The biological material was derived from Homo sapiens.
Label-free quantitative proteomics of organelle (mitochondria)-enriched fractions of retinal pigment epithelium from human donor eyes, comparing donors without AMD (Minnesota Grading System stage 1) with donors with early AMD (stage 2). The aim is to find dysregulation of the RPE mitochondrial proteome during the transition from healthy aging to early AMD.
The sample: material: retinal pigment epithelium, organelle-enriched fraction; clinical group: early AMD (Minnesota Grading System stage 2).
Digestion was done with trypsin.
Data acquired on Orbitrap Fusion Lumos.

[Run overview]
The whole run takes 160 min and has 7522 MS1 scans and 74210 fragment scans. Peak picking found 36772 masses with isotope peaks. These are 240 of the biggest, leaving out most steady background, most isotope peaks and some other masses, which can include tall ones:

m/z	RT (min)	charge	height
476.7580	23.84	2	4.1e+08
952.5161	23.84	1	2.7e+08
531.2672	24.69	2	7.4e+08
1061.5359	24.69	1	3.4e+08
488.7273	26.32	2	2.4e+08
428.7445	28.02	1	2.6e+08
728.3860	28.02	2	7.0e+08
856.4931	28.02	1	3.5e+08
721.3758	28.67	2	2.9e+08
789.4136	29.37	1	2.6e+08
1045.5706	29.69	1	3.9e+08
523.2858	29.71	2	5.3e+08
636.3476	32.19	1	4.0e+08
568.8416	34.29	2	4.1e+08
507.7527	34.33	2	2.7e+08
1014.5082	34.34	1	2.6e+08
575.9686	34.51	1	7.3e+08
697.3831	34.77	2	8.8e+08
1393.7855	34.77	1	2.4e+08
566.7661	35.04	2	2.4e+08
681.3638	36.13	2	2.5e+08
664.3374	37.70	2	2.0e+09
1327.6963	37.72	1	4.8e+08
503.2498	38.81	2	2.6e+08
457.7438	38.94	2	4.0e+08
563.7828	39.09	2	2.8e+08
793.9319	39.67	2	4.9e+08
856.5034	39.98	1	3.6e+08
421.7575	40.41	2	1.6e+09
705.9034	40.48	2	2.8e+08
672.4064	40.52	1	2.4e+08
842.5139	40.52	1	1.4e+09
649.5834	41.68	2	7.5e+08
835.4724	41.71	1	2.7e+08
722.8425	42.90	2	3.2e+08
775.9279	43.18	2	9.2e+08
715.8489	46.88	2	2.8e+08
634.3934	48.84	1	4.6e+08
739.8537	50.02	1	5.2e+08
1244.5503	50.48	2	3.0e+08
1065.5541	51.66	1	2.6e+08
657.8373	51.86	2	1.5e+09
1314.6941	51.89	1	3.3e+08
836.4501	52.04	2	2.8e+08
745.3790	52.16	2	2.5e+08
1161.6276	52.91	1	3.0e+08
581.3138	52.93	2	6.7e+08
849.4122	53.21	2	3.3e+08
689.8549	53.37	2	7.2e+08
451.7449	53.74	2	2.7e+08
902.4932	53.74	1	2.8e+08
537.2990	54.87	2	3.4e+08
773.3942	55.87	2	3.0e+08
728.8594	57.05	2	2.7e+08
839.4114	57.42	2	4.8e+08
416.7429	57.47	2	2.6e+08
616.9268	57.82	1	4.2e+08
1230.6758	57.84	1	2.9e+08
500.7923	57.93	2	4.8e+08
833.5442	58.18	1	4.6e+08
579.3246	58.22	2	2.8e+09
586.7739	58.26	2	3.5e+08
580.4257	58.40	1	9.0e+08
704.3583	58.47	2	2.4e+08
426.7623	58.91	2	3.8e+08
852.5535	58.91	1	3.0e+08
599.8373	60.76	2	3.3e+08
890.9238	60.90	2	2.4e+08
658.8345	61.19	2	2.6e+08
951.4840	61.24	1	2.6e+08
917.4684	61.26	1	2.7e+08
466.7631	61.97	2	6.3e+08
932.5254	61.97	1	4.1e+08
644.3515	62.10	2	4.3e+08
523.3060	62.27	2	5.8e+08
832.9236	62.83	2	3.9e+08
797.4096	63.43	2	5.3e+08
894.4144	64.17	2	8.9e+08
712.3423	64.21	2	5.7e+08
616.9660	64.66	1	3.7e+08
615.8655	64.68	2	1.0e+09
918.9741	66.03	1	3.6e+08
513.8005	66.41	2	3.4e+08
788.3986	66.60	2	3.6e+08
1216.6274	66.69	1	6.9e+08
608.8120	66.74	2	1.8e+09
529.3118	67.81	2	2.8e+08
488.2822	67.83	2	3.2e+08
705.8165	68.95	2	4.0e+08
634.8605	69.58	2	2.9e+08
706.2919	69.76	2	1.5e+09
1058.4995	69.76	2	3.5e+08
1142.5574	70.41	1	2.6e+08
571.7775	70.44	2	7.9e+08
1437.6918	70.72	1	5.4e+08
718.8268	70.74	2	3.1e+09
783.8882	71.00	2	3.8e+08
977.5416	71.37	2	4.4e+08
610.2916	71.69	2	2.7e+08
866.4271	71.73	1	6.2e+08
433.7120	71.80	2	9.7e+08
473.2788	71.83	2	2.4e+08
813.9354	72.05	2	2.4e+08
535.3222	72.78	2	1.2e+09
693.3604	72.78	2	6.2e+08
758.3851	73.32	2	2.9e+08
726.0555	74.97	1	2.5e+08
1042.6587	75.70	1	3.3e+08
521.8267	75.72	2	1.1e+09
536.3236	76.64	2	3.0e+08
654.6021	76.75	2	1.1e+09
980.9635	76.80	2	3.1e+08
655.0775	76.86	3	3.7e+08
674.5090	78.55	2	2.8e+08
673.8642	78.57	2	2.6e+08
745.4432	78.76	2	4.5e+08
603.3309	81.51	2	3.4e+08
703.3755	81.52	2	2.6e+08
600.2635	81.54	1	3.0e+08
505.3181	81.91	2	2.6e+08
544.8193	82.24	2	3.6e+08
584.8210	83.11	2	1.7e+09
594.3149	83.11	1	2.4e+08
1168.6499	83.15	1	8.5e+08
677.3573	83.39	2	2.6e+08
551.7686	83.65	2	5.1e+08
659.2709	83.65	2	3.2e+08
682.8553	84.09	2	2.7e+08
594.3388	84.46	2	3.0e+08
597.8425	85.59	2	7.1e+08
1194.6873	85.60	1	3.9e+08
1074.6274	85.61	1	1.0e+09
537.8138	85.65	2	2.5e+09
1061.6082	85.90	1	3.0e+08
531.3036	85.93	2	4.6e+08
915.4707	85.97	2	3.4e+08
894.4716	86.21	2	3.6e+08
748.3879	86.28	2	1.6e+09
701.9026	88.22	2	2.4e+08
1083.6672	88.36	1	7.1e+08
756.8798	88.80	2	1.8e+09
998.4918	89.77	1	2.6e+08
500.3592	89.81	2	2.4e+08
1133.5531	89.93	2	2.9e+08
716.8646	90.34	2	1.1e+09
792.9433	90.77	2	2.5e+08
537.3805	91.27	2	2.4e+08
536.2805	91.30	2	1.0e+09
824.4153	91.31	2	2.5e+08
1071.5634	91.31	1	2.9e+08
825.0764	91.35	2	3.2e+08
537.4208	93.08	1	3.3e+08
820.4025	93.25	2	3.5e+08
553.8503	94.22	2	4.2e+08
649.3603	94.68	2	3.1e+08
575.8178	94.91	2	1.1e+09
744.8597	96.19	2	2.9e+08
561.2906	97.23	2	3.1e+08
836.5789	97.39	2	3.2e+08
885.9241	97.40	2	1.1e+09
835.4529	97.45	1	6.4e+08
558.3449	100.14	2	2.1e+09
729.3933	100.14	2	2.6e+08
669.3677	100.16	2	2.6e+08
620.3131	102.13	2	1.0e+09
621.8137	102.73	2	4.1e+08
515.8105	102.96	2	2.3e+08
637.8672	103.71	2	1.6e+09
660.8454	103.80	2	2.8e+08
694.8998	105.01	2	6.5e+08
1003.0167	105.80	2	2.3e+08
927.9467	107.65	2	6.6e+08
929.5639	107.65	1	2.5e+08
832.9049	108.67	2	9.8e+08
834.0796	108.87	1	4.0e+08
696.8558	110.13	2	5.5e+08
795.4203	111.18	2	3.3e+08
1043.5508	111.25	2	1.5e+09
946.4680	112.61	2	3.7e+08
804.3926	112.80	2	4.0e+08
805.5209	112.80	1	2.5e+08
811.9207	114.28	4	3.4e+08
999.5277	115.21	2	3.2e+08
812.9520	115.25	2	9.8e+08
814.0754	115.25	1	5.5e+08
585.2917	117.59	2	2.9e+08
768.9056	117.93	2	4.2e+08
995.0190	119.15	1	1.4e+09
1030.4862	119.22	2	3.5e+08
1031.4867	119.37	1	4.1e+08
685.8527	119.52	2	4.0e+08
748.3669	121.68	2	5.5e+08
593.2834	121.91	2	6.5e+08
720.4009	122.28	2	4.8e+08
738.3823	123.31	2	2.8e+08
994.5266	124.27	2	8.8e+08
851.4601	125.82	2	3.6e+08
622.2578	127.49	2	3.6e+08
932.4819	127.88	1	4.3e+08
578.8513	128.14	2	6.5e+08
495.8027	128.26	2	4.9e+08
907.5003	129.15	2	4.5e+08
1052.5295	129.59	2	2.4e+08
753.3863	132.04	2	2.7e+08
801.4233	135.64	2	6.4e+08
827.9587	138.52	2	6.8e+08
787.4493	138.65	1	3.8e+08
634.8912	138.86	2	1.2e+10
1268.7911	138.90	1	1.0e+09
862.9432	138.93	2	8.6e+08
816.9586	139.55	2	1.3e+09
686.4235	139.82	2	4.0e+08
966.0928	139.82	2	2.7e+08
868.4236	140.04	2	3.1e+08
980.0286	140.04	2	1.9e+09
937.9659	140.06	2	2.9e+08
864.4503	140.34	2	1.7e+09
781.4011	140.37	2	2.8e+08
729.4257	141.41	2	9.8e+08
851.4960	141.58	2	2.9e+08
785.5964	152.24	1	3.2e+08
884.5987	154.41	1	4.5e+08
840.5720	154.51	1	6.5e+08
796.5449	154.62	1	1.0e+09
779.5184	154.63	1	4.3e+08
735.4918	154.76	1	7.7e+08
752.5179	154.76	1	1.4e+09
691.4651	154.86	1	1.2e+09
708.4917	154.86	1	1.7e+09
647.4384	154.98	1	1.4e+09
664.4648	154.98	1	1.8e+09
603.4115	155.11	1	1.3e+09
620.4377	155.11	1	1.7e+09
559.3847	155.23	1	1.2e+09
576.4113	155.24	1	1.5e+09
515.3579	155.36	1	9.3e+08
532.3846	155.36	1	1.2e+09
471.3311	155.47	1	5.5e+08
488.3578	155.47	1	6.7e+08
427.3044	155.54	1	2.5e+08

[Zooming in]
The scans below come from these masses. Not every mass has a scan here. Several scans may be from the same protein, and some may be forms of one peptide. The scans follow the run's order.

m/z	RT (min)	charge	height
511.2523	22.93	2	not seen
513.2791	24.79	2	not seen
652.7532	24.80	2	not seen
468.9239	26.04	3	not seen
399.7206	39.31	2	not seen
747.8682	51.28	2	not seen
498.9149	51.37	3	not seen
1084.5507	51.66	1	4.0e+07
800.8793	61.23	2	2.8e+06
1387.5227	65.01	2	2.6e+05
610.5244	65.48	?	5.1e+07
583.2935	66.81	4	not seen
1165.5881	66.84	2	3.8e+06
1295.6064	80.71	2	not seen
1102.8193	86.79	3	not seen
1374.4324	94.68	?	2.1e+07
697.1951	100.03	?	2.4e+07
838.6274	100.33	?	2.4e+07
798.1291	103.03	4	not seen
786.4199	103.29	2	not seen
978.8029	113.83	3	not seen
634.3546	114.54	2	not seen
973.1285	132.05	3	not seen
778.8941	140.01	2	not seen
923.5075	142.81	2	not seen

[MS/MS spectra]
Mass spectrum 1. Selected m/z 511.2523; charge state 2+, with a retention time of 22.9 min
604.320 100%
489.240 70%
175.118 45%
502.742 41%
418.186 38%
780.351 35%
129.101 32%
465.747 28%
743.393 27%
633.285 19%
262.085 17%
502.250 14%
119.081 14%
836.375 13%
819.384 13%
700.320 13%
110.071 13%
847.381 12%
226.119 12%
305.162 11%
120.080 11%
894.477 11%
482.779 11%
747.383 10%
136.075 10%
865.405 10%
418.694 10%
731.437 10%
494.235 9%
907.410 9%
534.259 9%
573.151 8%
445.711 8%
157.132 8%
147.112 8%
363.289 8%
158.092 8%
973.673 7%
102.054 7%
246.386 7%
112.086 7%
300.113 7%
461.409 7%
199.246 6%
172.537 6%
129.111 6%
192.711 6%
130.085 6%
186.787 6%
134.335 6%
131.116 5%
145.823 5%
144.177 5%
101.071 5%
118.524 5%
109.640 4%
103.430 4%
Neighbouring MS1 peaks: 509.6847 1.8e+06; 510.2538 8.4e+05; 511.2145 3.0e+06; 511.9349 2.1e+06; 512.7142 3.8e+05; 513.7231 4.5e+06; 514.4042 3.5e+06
Assignments:
y5+: 604.320
y1+: 175.118
prec-NH3++: 502.742
b3+: 418.186
y6-NH3+: 743.393
b2+: 262.085
prec-H2O++: 502.250
b6+: 700.320
b7+: 847.381
y2-NH3+: 305.162
imm F: 120.080
y1-NH3+: 158.092
imm R-NH3: 112.086
imm Q: 101.071
Potential peptides:
1) TC[+57.0215]RPGQFR (confidence 0.95)

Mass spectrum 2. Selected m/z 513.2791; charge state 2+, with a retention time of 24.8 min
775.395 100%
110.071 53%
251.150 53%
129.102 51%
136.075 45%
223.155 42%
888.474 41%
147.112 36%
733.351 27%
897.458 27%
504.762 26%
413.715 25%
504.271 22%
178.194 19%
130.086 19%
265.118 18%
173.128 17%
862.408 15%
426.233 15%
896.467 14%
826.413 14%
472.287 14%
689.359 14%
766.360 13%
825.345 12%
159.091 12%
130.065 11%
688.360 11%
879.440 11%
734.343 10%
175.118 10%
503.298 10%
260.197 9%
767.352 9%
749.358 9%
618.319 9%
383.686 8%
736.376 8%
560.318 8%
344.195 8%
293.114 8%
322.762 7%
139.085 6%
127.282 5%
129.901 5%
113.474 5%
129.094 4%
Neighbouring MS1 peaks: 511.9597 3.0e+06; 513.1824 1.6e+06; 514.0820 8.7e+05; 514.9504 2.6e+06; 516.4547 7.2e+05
Assignments:
imm H: 110.071
y1-H2O+: 129.102
y1+: 147.112
y7+: 897.458
prec-NH3++: 504.762
y6++: 413.715
prec-H2O++: 504.271
y1-NH3+: 130.086
b7-NH3+: 862.408
y6+: 826.413
y5+: 689.359
b6+: 766.360
imm W: 159.091
b7+: 879.440
y2+: 260.197
b6++: 383.686
y4+: 560.318
Potential peptides:
1) KAHENWLK (confidence 0.99)
Probably co-isolated: HLSSEPLSR (2+), giving y1+ 175.118, b2+ 251.150, y4+ 472.287, y6+ 688.360, y7+ 775.395, y8+ 888.474

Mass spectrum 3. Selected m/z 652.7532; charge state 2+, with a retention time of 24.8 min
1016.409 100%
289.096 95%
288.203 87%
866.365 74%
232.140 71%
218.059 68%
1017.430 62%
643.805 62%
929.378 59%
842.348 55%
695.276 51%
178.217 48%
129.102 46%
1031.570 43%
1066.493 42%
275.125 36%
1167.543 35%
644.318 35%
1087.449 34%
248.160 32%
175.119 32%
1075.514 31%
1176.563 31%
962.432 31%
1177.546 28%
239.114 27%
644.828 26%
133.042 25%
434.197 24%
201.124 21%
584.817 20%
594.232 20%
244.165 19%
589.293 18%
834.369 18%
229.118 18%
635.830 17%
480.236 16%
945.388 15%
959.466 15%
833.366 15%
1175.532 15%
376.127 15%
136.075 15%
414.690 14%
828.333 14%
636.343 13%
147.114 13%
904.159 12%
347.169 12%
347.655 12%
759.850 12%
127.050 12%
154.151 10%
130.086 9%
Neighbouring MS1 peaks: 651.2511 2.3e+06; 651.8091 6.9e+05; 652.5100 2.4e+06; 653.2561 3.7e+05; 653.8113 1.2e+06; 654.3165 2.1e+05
Assignments:
y9+: 1016.409
b3+: 289.096
y2+: 232.140
b2+: 218.059
y8+: 929.378
y7+: 842.348
y6+: 695.276
y10+: 1087.449
y1+: 175.119
a1+: 133.042
y4+: 434.197
y5+: 594.232
b4+: 376.127
y3+: 347.169
Potential peptides:
1) C[+57.0215]GASSFTC[+57.0215]SN[+0.9840]GR (confidence 0.99)

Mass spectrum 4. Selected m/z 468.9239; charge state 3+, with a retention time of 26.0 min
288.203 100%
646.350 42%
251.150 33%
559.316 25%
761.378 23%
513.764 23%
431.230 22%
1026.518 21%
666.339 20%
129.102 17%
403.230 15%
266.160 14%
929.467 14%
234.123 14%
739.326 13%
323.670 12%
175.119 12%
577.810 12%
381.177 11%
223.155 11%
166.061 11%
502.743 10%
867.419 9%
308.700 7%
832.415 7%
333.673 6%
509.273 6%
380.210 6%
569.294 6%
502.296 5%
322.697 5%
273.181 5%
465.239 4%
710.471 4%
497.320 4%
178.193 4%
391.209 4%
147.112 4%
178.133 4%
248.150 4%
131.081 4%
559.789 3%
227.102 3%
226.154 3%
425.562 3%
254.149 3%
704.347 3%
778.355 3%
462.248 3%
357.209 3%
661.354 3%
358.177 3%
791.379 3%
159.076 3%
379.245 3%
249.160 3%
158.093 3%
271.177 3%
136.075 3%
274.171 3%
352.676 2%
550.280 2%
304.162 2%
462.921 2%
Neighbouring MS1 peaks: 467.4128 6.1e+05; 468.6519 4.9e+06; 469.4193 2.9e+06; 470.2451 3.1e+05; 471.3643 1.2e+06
Assignments:
y2+: 288.203
y6+: 646.350
b2+: 251.150
y5+: 559.316
y7+: 761.378
y10++: 513.764
y12+++: 431.230
y10+: 1026.518
y3+: 403.230
int(HK): 266.160
y9+: 929.467
y1+: 175.119
y11++: 577.810
int(PPAD): 381.177
a2+: 223.155
y8+: 832.415
b7++: 380.210
y11-NH3++: 569.294
y4+: 502.296
b6++: 322.697
y9++: 465.239
int(KP): 226.154
b3+: 379.245
y1-NH3+: 158.093
y2-NH3+: 271.177
b11-H2O++: 550.280
prec-H2O+++: 462.921
Potential peptides:
1) LHKPPADSGVDLR (confidence 0.99)

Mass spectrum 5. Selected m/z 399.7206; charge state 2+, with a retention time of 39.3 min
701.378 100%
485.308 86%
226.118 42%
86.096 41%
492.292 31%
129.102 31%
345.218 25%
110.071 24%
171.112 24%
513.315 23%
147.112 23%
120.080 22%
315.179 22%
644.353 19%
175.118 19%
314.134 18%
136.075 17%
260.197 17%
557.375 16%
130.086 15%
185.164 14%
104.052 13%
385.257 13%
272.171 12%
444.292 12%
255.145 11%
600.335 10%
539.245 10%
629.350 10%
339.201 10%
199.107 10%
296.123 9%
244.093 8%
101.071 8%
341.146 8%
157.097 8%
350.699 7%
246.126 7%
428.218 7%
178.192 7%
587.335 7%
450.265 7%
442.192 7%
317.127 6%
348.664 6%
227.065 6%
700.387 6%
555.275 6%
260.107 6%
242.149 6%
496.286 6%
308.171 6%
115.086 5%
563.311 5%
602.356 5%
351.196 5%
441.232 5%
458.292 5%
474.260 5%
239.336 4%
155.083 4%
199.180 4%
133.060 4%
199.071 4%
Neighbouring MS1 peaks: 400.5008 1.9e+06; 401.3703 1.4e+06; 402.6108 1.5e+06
Assignments:
y6+: 701.378
y4+: 485.308
imm L/I: 86.096
y1-H2O+: 129.102
a2+: 171.112
y1+: 147.112
b3+: 314.134
y2+: 260.197
y1-NH3+: 130.086
y5+: 600.335
b5+: 539.245
int(PQL): 339.201
b2+: 199.107
b3-H2O+: 296.123
imm Q: 101.071
int(DPQ): 341.146
int(TDPQ): 442.192
y6++: 351.196
Potential peptides:
1) PTDPQLK (confidence 0.95)

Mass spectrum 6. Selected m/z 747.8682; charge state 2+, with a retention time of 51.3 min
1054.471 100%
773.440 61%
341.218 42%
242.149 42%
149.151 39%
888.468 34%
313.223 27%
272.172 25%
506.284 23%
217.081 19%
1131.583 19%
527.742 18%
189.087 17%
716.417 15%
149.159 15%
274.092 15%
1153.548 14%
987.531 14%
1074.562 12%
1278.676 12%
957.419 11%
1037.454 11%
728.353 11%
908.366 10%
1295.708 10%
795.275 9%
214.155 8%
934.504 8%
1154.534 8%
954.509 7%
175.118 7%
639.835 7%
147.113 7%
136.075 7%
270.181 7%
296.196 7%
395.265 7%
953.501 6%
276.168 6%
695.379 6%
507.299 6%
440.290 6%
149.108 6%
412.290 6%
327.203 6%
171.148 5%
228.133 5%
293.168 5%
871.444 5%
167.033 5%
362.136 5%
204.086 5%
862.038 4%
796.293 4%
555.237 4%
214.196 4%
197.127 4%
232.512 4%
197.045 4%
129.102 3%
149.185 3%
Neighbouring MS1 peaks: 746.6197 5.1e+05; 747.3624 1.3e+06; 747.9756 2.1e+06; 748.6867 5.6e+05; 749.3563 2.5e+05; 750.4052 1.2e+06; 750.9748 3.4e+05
Assignments:
y7+: 773.440
y8+: 888.468
y2+: 272.172
y4+: 506.284
b2+: 217.081
y11+: 1131.583
a2+: 189.087
y6+: 716.417
y9+: 987.531
y10+: 1074.562
y12+: 1278.676
y1+: 175.118
y12++: 639.835
y8-NH3+: 871.444
Potential peptides:
1) SEFGSVDGPLPHPR (confidence 0.99)

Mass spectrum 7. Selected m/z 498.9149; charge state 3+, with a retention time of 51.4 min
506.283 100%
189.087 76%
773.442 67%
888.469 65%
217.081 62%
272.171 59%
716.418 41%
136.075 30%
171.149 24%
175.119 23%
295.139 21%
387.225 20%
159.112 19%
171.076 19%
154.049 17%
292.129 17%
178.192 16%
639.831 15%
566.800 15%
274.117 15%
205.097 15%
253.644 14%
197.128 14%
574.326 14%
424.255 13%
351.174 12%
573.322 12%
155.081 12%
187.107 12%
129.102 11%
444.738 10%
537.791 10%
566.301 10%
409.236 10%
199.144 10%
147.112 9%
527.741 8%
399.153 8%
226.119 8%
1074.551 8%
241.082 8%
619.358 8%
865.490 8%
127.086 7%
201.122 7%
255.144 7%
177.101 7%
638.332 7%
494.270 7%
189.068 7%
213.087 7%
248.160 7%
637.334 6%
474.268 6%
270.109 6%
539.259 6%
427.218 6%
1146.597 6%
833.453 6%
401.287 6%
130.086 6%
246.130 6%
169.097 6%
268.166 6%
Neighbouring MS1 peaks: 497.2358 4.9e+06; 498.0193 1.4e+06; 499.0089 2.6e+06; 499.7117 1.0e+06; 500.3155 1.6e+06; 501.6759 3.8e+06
Same neutral mass as scan 6, in a different charge state and at about the same time. The peaks in common include that scan's b2+, y1+, y2+, y4+, y6+, y7+, y8+ and y12++.
Assignments:
y4+: 506.283
a2+: 189.087
y7+: 773.442
y8+: 888.469
b2+: 217.081
y2+: 272.171
y6+: 716.418
y1+: 175.119
y7++: 387.225
int(SV-CO): 159.112
int(FGS): 292.129
y12++: 639.831
int(FGS-H2O): 274.117
int(FG): 205.097
y4++: 253.644
int(GP): 155.081
int(SV): 187.107
y8++: 444.738
y10++: 537.791
y11++: 566.301
y3+: 409.236
y5+: 619.358
int(GP-CO): 127.086
y2-NH3+: 255.144
int(FG-CO): 177.101
y9++: 494.270
int(DGP): 270.109
int(SV-H2O): 169.097
int(GPL): 268.166
Potential peptides:
1) SEFGSVDGPLPHPR (confidence 0.99)

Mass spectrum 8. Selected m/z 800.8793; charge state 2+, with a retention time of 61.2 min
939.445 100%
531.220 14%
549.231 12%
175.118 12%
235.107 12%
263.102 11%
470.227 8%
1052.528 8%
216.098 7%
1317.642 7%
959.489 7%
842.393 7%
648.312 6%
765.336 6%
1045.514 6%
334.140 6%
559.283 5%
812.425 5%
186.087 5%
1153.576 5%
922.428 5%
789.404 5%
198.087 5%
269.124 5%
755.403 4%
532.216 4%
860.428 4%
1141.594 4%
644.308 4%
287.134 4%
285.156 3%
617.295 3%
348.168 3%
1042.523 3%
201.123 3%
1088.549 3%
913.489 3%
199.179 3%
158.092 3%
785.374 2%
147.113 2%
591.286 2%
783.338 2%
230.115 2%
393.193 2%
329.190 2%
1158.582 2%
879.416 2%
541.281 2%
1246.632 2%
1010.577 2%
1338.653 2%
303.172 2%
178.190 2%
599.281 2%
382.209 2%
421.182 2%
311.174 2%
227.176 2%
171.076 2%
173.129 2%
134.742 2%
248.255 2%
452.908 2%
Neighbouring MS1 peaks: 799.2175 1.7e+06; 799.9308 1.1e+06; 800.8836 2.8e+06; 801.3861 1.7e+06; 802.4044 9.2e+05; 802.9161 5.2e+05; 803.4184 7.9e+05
Assignments:
y9+: 939.445
b5-H2O+: 531.220
b5+: 549.231
y1+: 175.118
a2+: 235.107
b2+: 263.102
y9++: 470.227
y10+: 1052.528
int(NT): 216.098
y8+: 842.393
y6+: 648.312
b3+: 334.140
int(AN): 186.087
y11+: 1153.576
y9-NH3+: 922.428
int(NT-H2O): 198.087
int(ANT-H2O): 269.124
b6-H2O+: 644.308
int(ANT): 287.134
y1-NH3+: 158.092
y7+: 785.374
y5+: 591.286
y7++: 393.193
y13+: 1338.653
y3+: 421.182
Potential peptides:
1) DFANTIPGHGGIMDR (confidence 0.99)

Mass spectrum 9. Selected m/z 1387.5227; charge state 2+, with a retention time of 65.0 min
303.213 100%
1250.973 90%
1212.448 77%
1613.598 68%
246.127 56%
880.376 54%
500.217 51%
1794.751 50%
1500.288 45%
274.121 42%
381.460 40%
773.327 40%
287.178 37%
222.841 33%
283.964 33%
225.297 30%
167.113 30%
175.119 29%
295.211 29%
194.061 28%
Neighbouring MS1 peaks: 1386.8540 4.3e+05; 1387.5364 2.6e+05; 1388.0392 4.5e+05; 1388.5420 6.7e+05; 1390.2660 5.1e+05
Assignments:
y2+: 303.213
y21++: 1250.973
y10+: 1212.448
y14+: 1613.598
a2+: 246.127
y7+: 880.376
b2+: 274.121
b6+: 773.327
y1+: 175.119
Potential peptides:
1) C[+57.0215]IPSEWIC[+57.0215]DGDNDC[+57.0215]GDMSDEDKR (confidence 0.90)

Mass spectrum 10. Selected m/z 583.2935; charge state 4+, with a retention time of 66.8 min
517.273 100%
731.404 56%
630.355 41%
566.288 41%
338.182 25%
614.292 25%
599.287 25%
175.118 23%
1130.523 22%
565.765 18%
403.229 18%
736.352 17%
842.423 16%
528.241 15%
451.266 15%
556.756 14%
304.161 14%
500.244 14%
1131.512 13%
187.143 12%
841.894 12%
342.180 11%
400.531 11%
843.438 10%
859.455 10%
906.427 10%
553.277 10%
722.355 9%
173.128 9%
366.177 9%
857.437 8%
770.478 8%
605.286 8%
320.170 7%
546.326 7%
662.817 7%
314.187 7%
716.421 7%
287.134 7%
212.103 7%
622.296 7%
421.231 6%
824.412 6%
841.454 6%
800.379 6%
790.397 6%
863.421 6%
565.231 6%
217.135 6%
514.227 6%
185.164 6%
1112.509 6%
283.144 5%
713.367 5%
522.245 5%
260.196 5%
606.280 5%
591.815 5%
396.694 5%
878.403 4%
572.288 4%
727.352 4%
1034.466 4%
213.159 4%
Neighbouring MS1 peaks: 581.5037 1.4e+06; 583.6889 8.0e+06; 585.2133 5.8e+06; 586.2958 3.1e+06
Assignments:
y4+: 517.273
y6+: 731.404
y5+: 630.355
b5+: 566.288
b3+: 338.182
b11++: 614.292
y1+: 175.118
b10+: 1130.523
b10++: 565.765
y3+: 403.229
b13++: 736.352
b4+: 451.266
b10-H2O++: 556.756
y2+: 304.161
y4-NH3+: 500.244
b15-H2O++: 841.894
int(PPF): 342.180
y7+: 859.455
b8+: 906.427
a2+: 173.128
int(HLD): 366.177
b11-H2O++: 605.286
b3-H2O+: 320.170
b12++: 662.817
y2-NH3+: 287.134
y7-H2O++: 421.231
y7-H2O+: 841.454
b14++: 800.379
b4-H2O++: 217.135
b10-H2O+: 1112.509
b9++: 522.245
y10-H2O++: 591.815
b7++: 396.694
b13-H2O++: 727.352
Potential peptides:
1) SLHLDPENHSPPFQTINVER (confidence 0.99)

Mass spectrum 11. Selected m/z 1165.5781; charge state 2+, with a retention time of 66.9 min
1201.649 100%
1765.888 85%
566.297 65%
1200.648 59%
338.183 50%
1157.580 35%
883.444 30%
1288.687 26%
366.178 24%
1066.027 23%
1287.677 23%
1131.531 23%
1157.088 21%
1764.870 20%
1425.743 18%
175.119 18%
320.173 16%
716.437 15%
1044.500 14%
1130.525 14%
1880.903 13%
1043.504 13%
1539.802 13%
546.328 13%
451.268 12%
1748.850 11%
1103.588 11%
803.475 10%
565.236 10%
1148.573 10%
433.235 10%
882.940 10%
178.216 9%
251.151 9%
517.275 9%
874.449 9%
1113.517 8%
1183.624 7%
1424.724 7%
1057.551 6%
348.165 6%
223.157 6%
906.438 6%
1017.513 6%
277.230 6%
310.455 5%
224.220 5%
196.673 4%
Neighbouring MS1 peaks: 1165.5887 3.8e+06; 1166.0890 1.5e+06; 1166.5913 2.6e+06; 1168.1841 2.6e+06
Same neutral mass as scan 10, in a different charge state and at about the same time. The peaks in common include scan 10's b3+, b4+, b5+, b8+, b10+, y1+ and y4+.
Assignments:
b5+: 566.297
y10+: 1200.648
b3+: 338.183
y11+ M+1: 1288.687
int(HLD): 366.178
y11+: 1287.677
y15+: 1764.870
y1+: 175.119
b3-H2O+: 320.173
b9+ M+1: 1044.500
b10+: 1130.525
b9+: 1043.504
b4+: 451.268
y9+: 1103.588
int(PENHS): 565.236
y15++: 882.940
y4+: 517.275
y10-NH3+: 1183.624
y12+: 1424.724
b8+: 906.438
Potential peptides:
1) SLHLDPENHSPPFQTINVER (confidence 0.90)

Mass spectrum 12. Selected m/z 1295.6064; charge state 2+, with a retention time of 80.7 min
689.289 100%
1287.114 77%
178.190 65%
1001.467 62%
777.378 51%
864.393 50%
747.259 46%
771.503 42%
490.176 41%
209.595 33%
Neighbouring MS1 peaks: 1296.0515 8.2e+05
Assignments:
b6+: 689.289
prec-NH3++: 1287.114
y9+: 1001.467
y7+: 777.378
y8+: 864.393
Potential peptides:
1) TTAHYDPATEEFIIHSPDFEAAK (confidence 0.60)

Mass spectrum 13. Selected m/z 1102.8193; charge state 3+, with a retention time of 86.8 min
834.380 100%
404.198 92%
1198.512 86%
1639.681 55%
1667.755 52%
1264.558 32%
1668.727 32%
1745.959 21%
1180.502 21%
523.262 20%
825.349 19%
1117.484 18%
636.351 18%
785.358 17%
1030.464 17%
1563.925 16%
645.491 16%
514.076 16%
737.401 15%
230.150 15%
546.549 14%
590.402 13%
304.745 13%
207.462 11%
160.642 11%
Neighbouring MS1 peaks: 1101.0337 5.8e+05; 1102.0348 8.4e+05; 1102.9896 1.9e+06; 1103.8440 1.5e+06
Assignments:
y14++: 834.380
y3+: 404.198
b11+: 1198.512
b15+: 1639.681
y14+: 1667.755
b11-H2O+: 1180.502
b5+: 523.262
b6+: 636.351
y6+: 785.358
b7+: 737.401
Potential peptides:
1) LASNHLTC[+57.0215]EGDPTNEPPTEQC[+57.0215]GLFSFPC[+57.0215]K (confidence 0.90)

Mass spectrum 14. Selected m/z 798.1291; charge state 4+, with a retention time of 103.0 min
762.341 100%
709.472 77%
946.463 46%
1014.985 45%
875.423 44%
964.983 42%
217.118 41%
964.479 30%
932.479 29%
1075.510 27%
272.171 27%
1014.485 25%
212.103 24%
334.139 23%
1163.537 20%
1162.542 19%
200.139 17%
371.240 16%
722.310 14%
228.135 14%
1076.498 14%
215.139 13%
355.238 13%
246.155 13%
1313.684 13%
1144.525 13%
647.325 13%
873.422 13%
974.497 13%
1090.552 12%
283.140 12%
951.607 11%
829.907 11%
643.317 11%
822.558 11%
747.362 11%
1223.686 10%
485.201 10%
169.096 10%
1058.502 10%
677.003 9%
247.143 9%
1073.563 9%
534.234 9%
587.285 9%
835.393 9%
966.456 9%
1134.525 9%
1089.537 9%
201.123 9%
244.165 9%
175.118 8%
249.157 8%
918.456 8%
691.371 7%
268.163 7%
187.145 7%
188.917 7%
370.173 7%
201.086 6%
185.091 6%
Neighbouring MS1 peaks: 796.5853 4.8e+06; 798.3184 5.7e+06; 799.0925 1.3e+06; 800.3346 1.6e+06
Assignments:
b6+: 762.341
y6+: 709.472
b8+: 946.463
y18++ M+1: 1014.985
b7+: 875.423
b9+: 1075.510
y2+: 272.171
y18++: 1014.485
int(PN): 212.103
b10+ M+1: 1163.537
b10+: 1162.542
y3+: 371.240
y6++: 355.238
y11+: 1313.684
b10-H2O+: 1144.525
b5+: 647.325
y15++: 873.422
int(PNA): 283.140
y8+: 951.607
y14++: 829.907
y7+: 822.558
int(PNASD): 485.201
b4+: 534.234
y1+: 175.118
int(SPNA): 370.173
int(AE): 201.086
int(SP): 185.091
Potential peptides:
1) RDDFLDLAESPNASDTEC[+57.0215]SDEIPLKVPR (confidence 0.99)

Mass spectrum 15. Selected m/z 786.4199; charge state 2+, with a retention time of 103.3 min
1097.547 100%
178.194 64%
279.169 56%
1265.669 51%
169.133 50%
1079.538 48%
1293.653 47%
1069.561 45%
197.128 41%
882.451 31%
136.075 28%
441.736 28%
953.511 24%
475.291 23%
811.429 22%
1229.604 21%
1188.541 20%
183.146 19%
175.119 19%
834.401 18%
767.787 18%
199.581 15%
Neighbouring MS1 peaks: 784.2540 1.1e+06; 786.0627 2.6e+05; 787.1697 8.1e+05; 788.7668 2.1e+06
Assignments:
b12+: 1097.547
y2+: 279.169
a14+: 1265.669
int(PV-CO): 169.133
b12-H2O+: 1079.538
b14+: 1293.653
a12+: 1069.561
int(PV): 197.128
b9+: 882.451
b9++: 441.736
b10+: 953.511
y4+: 475.291
b8+: 811.429
Potential peptides:
1) RPMANGLAAAGSPVFL (confidence 0.90)

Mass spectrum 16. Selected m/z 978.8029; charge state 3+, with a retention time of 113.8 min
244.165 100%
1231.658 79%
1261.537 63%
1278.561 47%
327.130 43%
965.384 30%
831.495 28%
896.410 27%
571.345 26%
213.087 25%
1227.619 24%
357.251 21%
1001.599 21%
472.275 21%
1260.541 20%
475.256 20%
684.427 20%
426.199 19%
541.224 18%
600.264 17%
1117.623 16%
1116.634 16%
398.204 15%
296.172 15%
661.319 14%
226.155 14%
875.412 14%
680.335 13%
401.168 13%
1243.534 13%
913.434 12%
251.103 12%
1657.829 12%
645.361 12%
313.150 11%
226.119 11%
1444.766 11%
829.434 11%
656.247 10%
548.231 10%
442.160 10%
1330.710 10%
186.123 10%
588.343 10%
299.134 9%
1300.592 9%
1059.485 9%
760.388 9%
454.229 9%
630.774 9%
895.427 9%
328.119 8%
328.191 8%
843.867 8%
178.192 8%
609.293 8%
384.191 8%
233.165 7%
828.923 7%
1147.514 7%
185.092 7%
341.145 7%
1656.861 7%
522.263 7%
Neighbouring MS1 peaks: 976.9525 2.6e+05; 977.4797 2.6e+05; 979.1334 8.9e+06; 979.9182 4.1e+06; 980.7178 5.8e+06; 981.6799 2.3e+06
Assignments:
y2+: 244.165
y11+: 1231.658
b12-NH3+: 1261.537
b12+: 1278.561
int(PDN): 327.130
y7+: 831.495
b9-NH3+: 896.410
y5+: 571.345
int(DP): 213.087
y3+: 357.251
y9+: 1001.599
y4+: 472.275
b12-H2O+: 1260.541
int(FIVD): 475.256
y6+: 684.427
int(PDNV): 426.199
int(PDNVD): 541.224
int(PQSATD): 600.264
y10+: 1116.634
b3-H2O+: 296.172
y2-H2O+: 226.155
b7-NH3+: 680.335
int(DDGL): 401.168
b9+: 913.434
int(YS): 251.103
int(PQS): 313.150
int(PQ): 226.119
y13+: 1444.766
int(PDNVDD): 656.247
int(DPDN): 442.160
y12+: 1330.710
int(GK): 186.123
b10-NH3+: 1059.485
b12-H2O++: 630.774
b9-H2O+: 895.427
b16-NH3++: 843.867
b6-NH3+: 609.293
y15++: 828.923
int(DP-CO): 185.092
y15+: 1656.861
b5-NH3+: 522.263
Potential peptides:
1) QGKPQSATDYSDPDNVDDGLFIVDIPK (confidence 0.99)

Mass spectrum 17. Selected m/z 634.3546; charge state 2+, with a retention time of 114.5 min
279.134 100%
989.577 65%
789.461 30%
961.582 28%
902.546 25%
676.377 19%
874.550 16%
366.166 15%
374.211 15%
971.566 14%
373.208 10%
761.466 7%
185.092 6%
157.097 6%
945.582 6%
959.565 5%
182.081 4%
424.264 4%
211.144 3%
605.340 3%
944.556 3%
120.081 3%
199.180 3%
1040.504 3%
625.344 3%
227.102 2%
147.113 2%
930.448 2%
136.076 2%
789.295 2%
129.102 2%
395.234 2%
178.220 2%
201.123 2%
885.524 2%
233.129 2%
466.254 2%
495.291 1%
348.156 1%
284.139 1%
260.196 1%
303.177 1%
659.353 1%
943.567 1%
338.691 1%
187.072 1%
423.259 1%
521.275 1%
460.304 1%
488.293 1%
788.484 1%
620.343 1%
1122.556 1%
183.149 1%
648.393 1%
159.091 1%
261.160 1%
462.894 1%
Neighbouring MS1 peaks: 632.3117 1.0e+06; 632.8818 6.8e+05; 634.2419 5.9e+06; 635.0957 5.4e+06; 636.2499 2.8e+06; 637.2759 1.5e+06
Assignments:
y2+: 279.134
b9+: 989.577
b7+: 789.461
a9+: 961.582
b8+: 902.546
b6+: 676.377
a8+: 874.550
y3+: 366.166
b9-H2O+: 971.566
a7+: 761.466
int(SP): 185.092
int(SP-CO): 157.097
y1+: 182.081
b5+: 605.340
prec-H2O++: 625.344
imm Y: 136.076
b7++: 395.234
int(LS): 201.123
b8-NH3+: 885.524
b9++: 495.291
y3-H2O+: 348.156
b5++: 303.177
b6-NH3+: 659.353
b6++: 338.691
Potential peptides:
1) RYTIAALLSPY (confidence 0.99)

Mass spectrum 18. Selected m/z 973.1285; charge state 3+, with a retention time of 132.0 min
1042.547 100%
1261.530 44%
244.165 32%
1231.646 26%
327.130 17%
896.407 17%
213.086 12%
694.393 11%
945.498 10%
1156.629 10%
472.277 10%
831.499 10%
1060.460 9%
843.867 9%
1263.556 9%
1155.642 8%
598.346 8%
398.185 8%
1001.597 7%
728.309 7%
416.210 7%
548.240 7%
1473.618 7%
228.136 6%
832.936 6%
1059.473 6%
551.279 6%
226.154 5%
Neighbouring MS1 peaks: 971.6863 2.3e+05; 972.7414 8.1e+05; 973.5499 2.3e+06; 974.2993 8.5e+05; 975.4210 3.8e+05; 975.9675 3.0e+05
Against scan 16, this peptide measures about 17.02 Da lighter. Recurring here: that scan's y2+, y4+, y7+, y9+ and y11+. Moved by the same mass: scan 16's b9+ to 896.407, b12+ to 1261.530.
Assignments:
b12+: 1261.530
y2+: 244.165
y11+: 1231.646
int(PDN): 327.130
b9+: 896.407
int(DP): 213.086
y4+: 472.277
y7+: 831.499
b16++: 843.867
y9+: 1001.597
b14-H2O++: 728.309
b14+: 1473.618
b10+: 1059.473
y2-H2O+: 226.154
Potential peptides:
1) [-17.0265]-QGKPQSATDYSDPDNVDDGLFIVDIPK (confidence 0.90)

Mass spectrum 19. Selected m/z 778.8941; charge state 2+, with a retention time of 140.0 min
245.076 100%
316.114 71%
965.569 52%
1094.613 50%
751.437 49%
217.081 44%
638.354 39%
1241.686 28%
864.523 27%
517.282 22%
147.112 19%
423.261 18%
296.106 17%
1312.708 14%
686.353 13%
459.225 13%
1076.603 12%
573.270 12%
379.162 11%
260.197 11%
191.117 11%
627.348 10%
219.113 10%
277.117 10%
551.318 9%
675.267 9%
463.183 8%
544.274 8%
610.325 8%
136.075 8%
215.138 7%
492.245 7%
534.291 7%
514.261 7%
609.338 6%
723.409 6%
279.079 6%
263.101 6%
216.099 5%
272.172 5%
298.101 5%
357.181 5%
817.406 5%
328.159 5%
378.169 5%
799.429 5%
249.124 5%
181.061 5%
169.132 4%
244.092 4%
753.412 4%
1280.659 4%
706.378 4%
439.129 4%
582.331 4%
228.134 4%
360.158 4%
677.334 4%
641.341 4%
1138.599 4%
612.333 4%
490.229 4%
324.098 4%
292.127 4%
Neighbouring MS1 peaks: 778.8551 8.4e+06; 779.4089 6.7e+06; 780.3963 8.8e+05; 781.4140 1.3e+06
Assignments:
b2+: 245.076
b3+: 316.114
y8+: 965.569
y9+: 1094.613
y6+: 751.437
a2+: 217.081
y5+: 638.354
y10+: 1241.686
y7+: 864.523
y1+: 147.112
y3+: 423.261
y11+: 1312.708
y9-H2O+: 1076.603
int(SQY): 379.162
y2+: 260.197
int(AF-CO): 191.117
int(AF): 219.113
int(FE): 277.117
y4+: 551.318
b6-H2O+: 675.267
b4+: 463.183
imm Y: 136.075
int(TI): 215.138
int(LSQY): 492.245
y4-NH3+: 534.291
int(SQ): 216.099
b3-H2O+: 298.101
int(FET): 378.169
int(FE-CO): 249.124
int(FET-H2O): 360.158
y10-H2O++: 612.333
int(QY): 292.127
Potential peptides:
1) DEAFETILSQYIK (confidence 0.99)

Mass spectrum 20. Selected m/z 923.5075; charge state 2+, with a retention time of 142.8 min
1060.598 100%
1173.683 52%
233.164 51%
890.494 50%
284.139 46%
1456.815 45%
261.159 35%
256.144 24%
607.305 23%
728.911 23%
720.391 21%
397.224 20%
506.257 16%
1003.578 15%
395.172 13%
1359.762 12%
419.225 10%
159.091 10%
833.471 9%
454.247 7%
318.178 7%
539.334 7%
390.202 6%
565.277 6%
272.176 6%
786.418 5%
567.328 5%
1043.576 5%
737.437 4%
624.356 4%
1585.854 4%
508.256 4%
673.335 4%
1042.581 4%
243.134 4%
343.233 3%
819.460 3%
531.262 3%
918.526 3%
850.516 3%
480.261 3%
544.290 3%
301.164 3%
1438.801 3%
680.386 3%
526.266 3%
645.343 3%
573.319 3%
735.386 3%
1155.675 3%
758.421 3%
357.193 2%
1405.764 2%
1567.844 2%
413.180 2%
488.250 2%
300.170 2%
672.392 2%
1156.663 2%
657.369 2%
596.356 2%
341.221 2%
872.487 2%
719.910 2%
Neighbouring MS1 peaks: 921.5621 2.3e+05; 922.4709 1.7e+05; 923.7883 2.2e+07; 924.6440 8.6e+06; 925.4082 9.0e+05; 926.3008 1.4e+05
Assignments:
y11+: 1060.598
y12+: 1173.683
a2+: 233.164
y9+: 890.494
int(PW): 284.139
y14+: 1456.815
b2+: 261.159
int(PW-CO): 256.144
y6+: 607.305
y14++: 728.911
y7+: 720.391
int(PWL): 397.224
y5+: 506.257
y10+: 1003.578
int(EPW-H2O): 395.172
y13+: 1359.762
y4+: 419.225
imm W: 159.091
y8+: 833.471
int(PWLG): 454.247
y3+: 318.178
b3+: 390.202
int(WL-CO): 272.176
b6+: 786.418
int(PWLGL): 567.328
y11-NH3+: 1043.576
b15+: 1585.854
b5+: 673.335
y11-H2O+: 1042.581
int(LE): 243.134
y14-H2O+: 1438.801
y13++: 680.386
int(LEPW): 526.266
a5+: 645.343
y12-H2O+: 1155.675
a6+: 758.421
int(WLG): 357.193
b15-H2O+: 1567.844
int(EPW): 413.180
y5-H2O+: 488.250
int(WL): 300.170
y12-NH3+: 1156.663
int(LGLG): 341.221
y9-H2O+: 872.487
y14-H2O++: 719.910
Potential peptides:
1) FLEPWLGLGLLTSTGNK (confidence 0.99)
Probably co-isolated: FKPSYVHSFGLTPNYIVFVETPVK (3+), giving y3+ 343.233, y6+ 672.392, y7+ 819.460, y8+ 918.526, y12+ 1405.764

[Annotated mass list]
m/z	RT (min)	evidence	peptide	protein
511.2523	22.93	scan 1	TC[+57.0215]RPGQFR	LRP2
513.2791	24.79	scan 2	KAHENWLK	MIA3
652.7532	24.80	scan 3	C[+57.0215]GASSFTC[+57.0215]SN[+0.9840]GR	LRP2
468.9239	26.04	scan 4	LHKPPADSGVDLR	SLC16A3
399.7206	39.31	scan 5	PTDPQLK	GRAMD4 (or a close relative)
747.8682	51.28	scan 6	SEFGSVDGPLPHPR	MIA3
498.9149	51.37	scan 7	SEFGSVDGPLPHPR	MIA3
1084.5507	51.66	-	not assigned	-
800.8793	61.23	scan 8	DFANTIPGHGGIMDR	CDS2 (or a close relative)
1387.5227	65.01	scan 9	C[+57.0215]IPSEWIC[+57.0215]DGDNDC[+57.0215]GDMSDEDKR	LRP2
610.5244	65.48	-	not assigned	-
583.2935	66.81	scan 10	SLHLDPENHSPPFQTINVER	LRP2
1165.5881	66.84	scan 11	SLHLDPENHSPPFQTINVER	LRP2
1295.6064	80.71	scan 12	TTAHYDPATEEFIIHSPDFEAAK (uncertain)	ACOX3, if the peptide is right
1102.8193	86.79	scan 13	LASNHLTC[+57.0215]EGDPTNEPPTEQC[+57.0215]GLFSFPC[+57.0215]K	LRP2
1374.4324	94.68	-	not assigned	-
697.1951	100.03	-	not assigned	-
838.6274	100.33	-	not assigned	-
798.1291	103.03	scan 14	RDDFLDLAESPNASDTEC[+57.0215]SDEIPLKVPR	GRAMD4
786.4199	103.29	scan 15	RPMANGLAAAGSPVFL	SLC16A3
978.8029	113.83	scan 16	QGKPQSATDYSDPDNVDDGLFIVDIPK	MIA3
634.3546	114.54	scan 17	RYTIAALLSPY	TTR
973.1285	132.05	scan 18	[-17.0265]-QGKPQSATDYSDPDNVDDGLFIVDIPK	MIA3
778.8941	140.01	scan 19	DEAFETILSQYIK	GRAMD4
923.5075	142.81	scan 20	FLEPWLGLGLLTSTGNK	CYP4V2

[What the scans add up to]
- Scans 1, 3, 9, 10, 11 and 13: 5 peptides of Low-density lipoprotein receptor-related protein 2 (LRP2, P98164). These scans cover residues 1006-1034, 2400-2419, 2700-2711, 2918-2940 and 3634-3641 of its 4655 residues.
- Scans 2, 6, 7, 16 and 18: 3 peptides of Transport and Golgi organization protein 1 homolog (MIA3, Q5JRA6). These scans cover residues 425-451, 1597-1604 and 1702-1715 of its 1907 residues.
- Scans 4 and 15: 2 peptides of Monocarboxylate transporter 4 (SLC16A3, O15427). These scans cover residues 145-160 and 429-441 of its 465 residues.
- Scans 5, 14 and 19: 3 peptides of GRAM domain-containing protein 4 (GRAMD4, Q6IC98). These scans cover residues 15-42, 397-403 and 555-567 of its 578 residues. 1 of the peptides could also come from a close relative.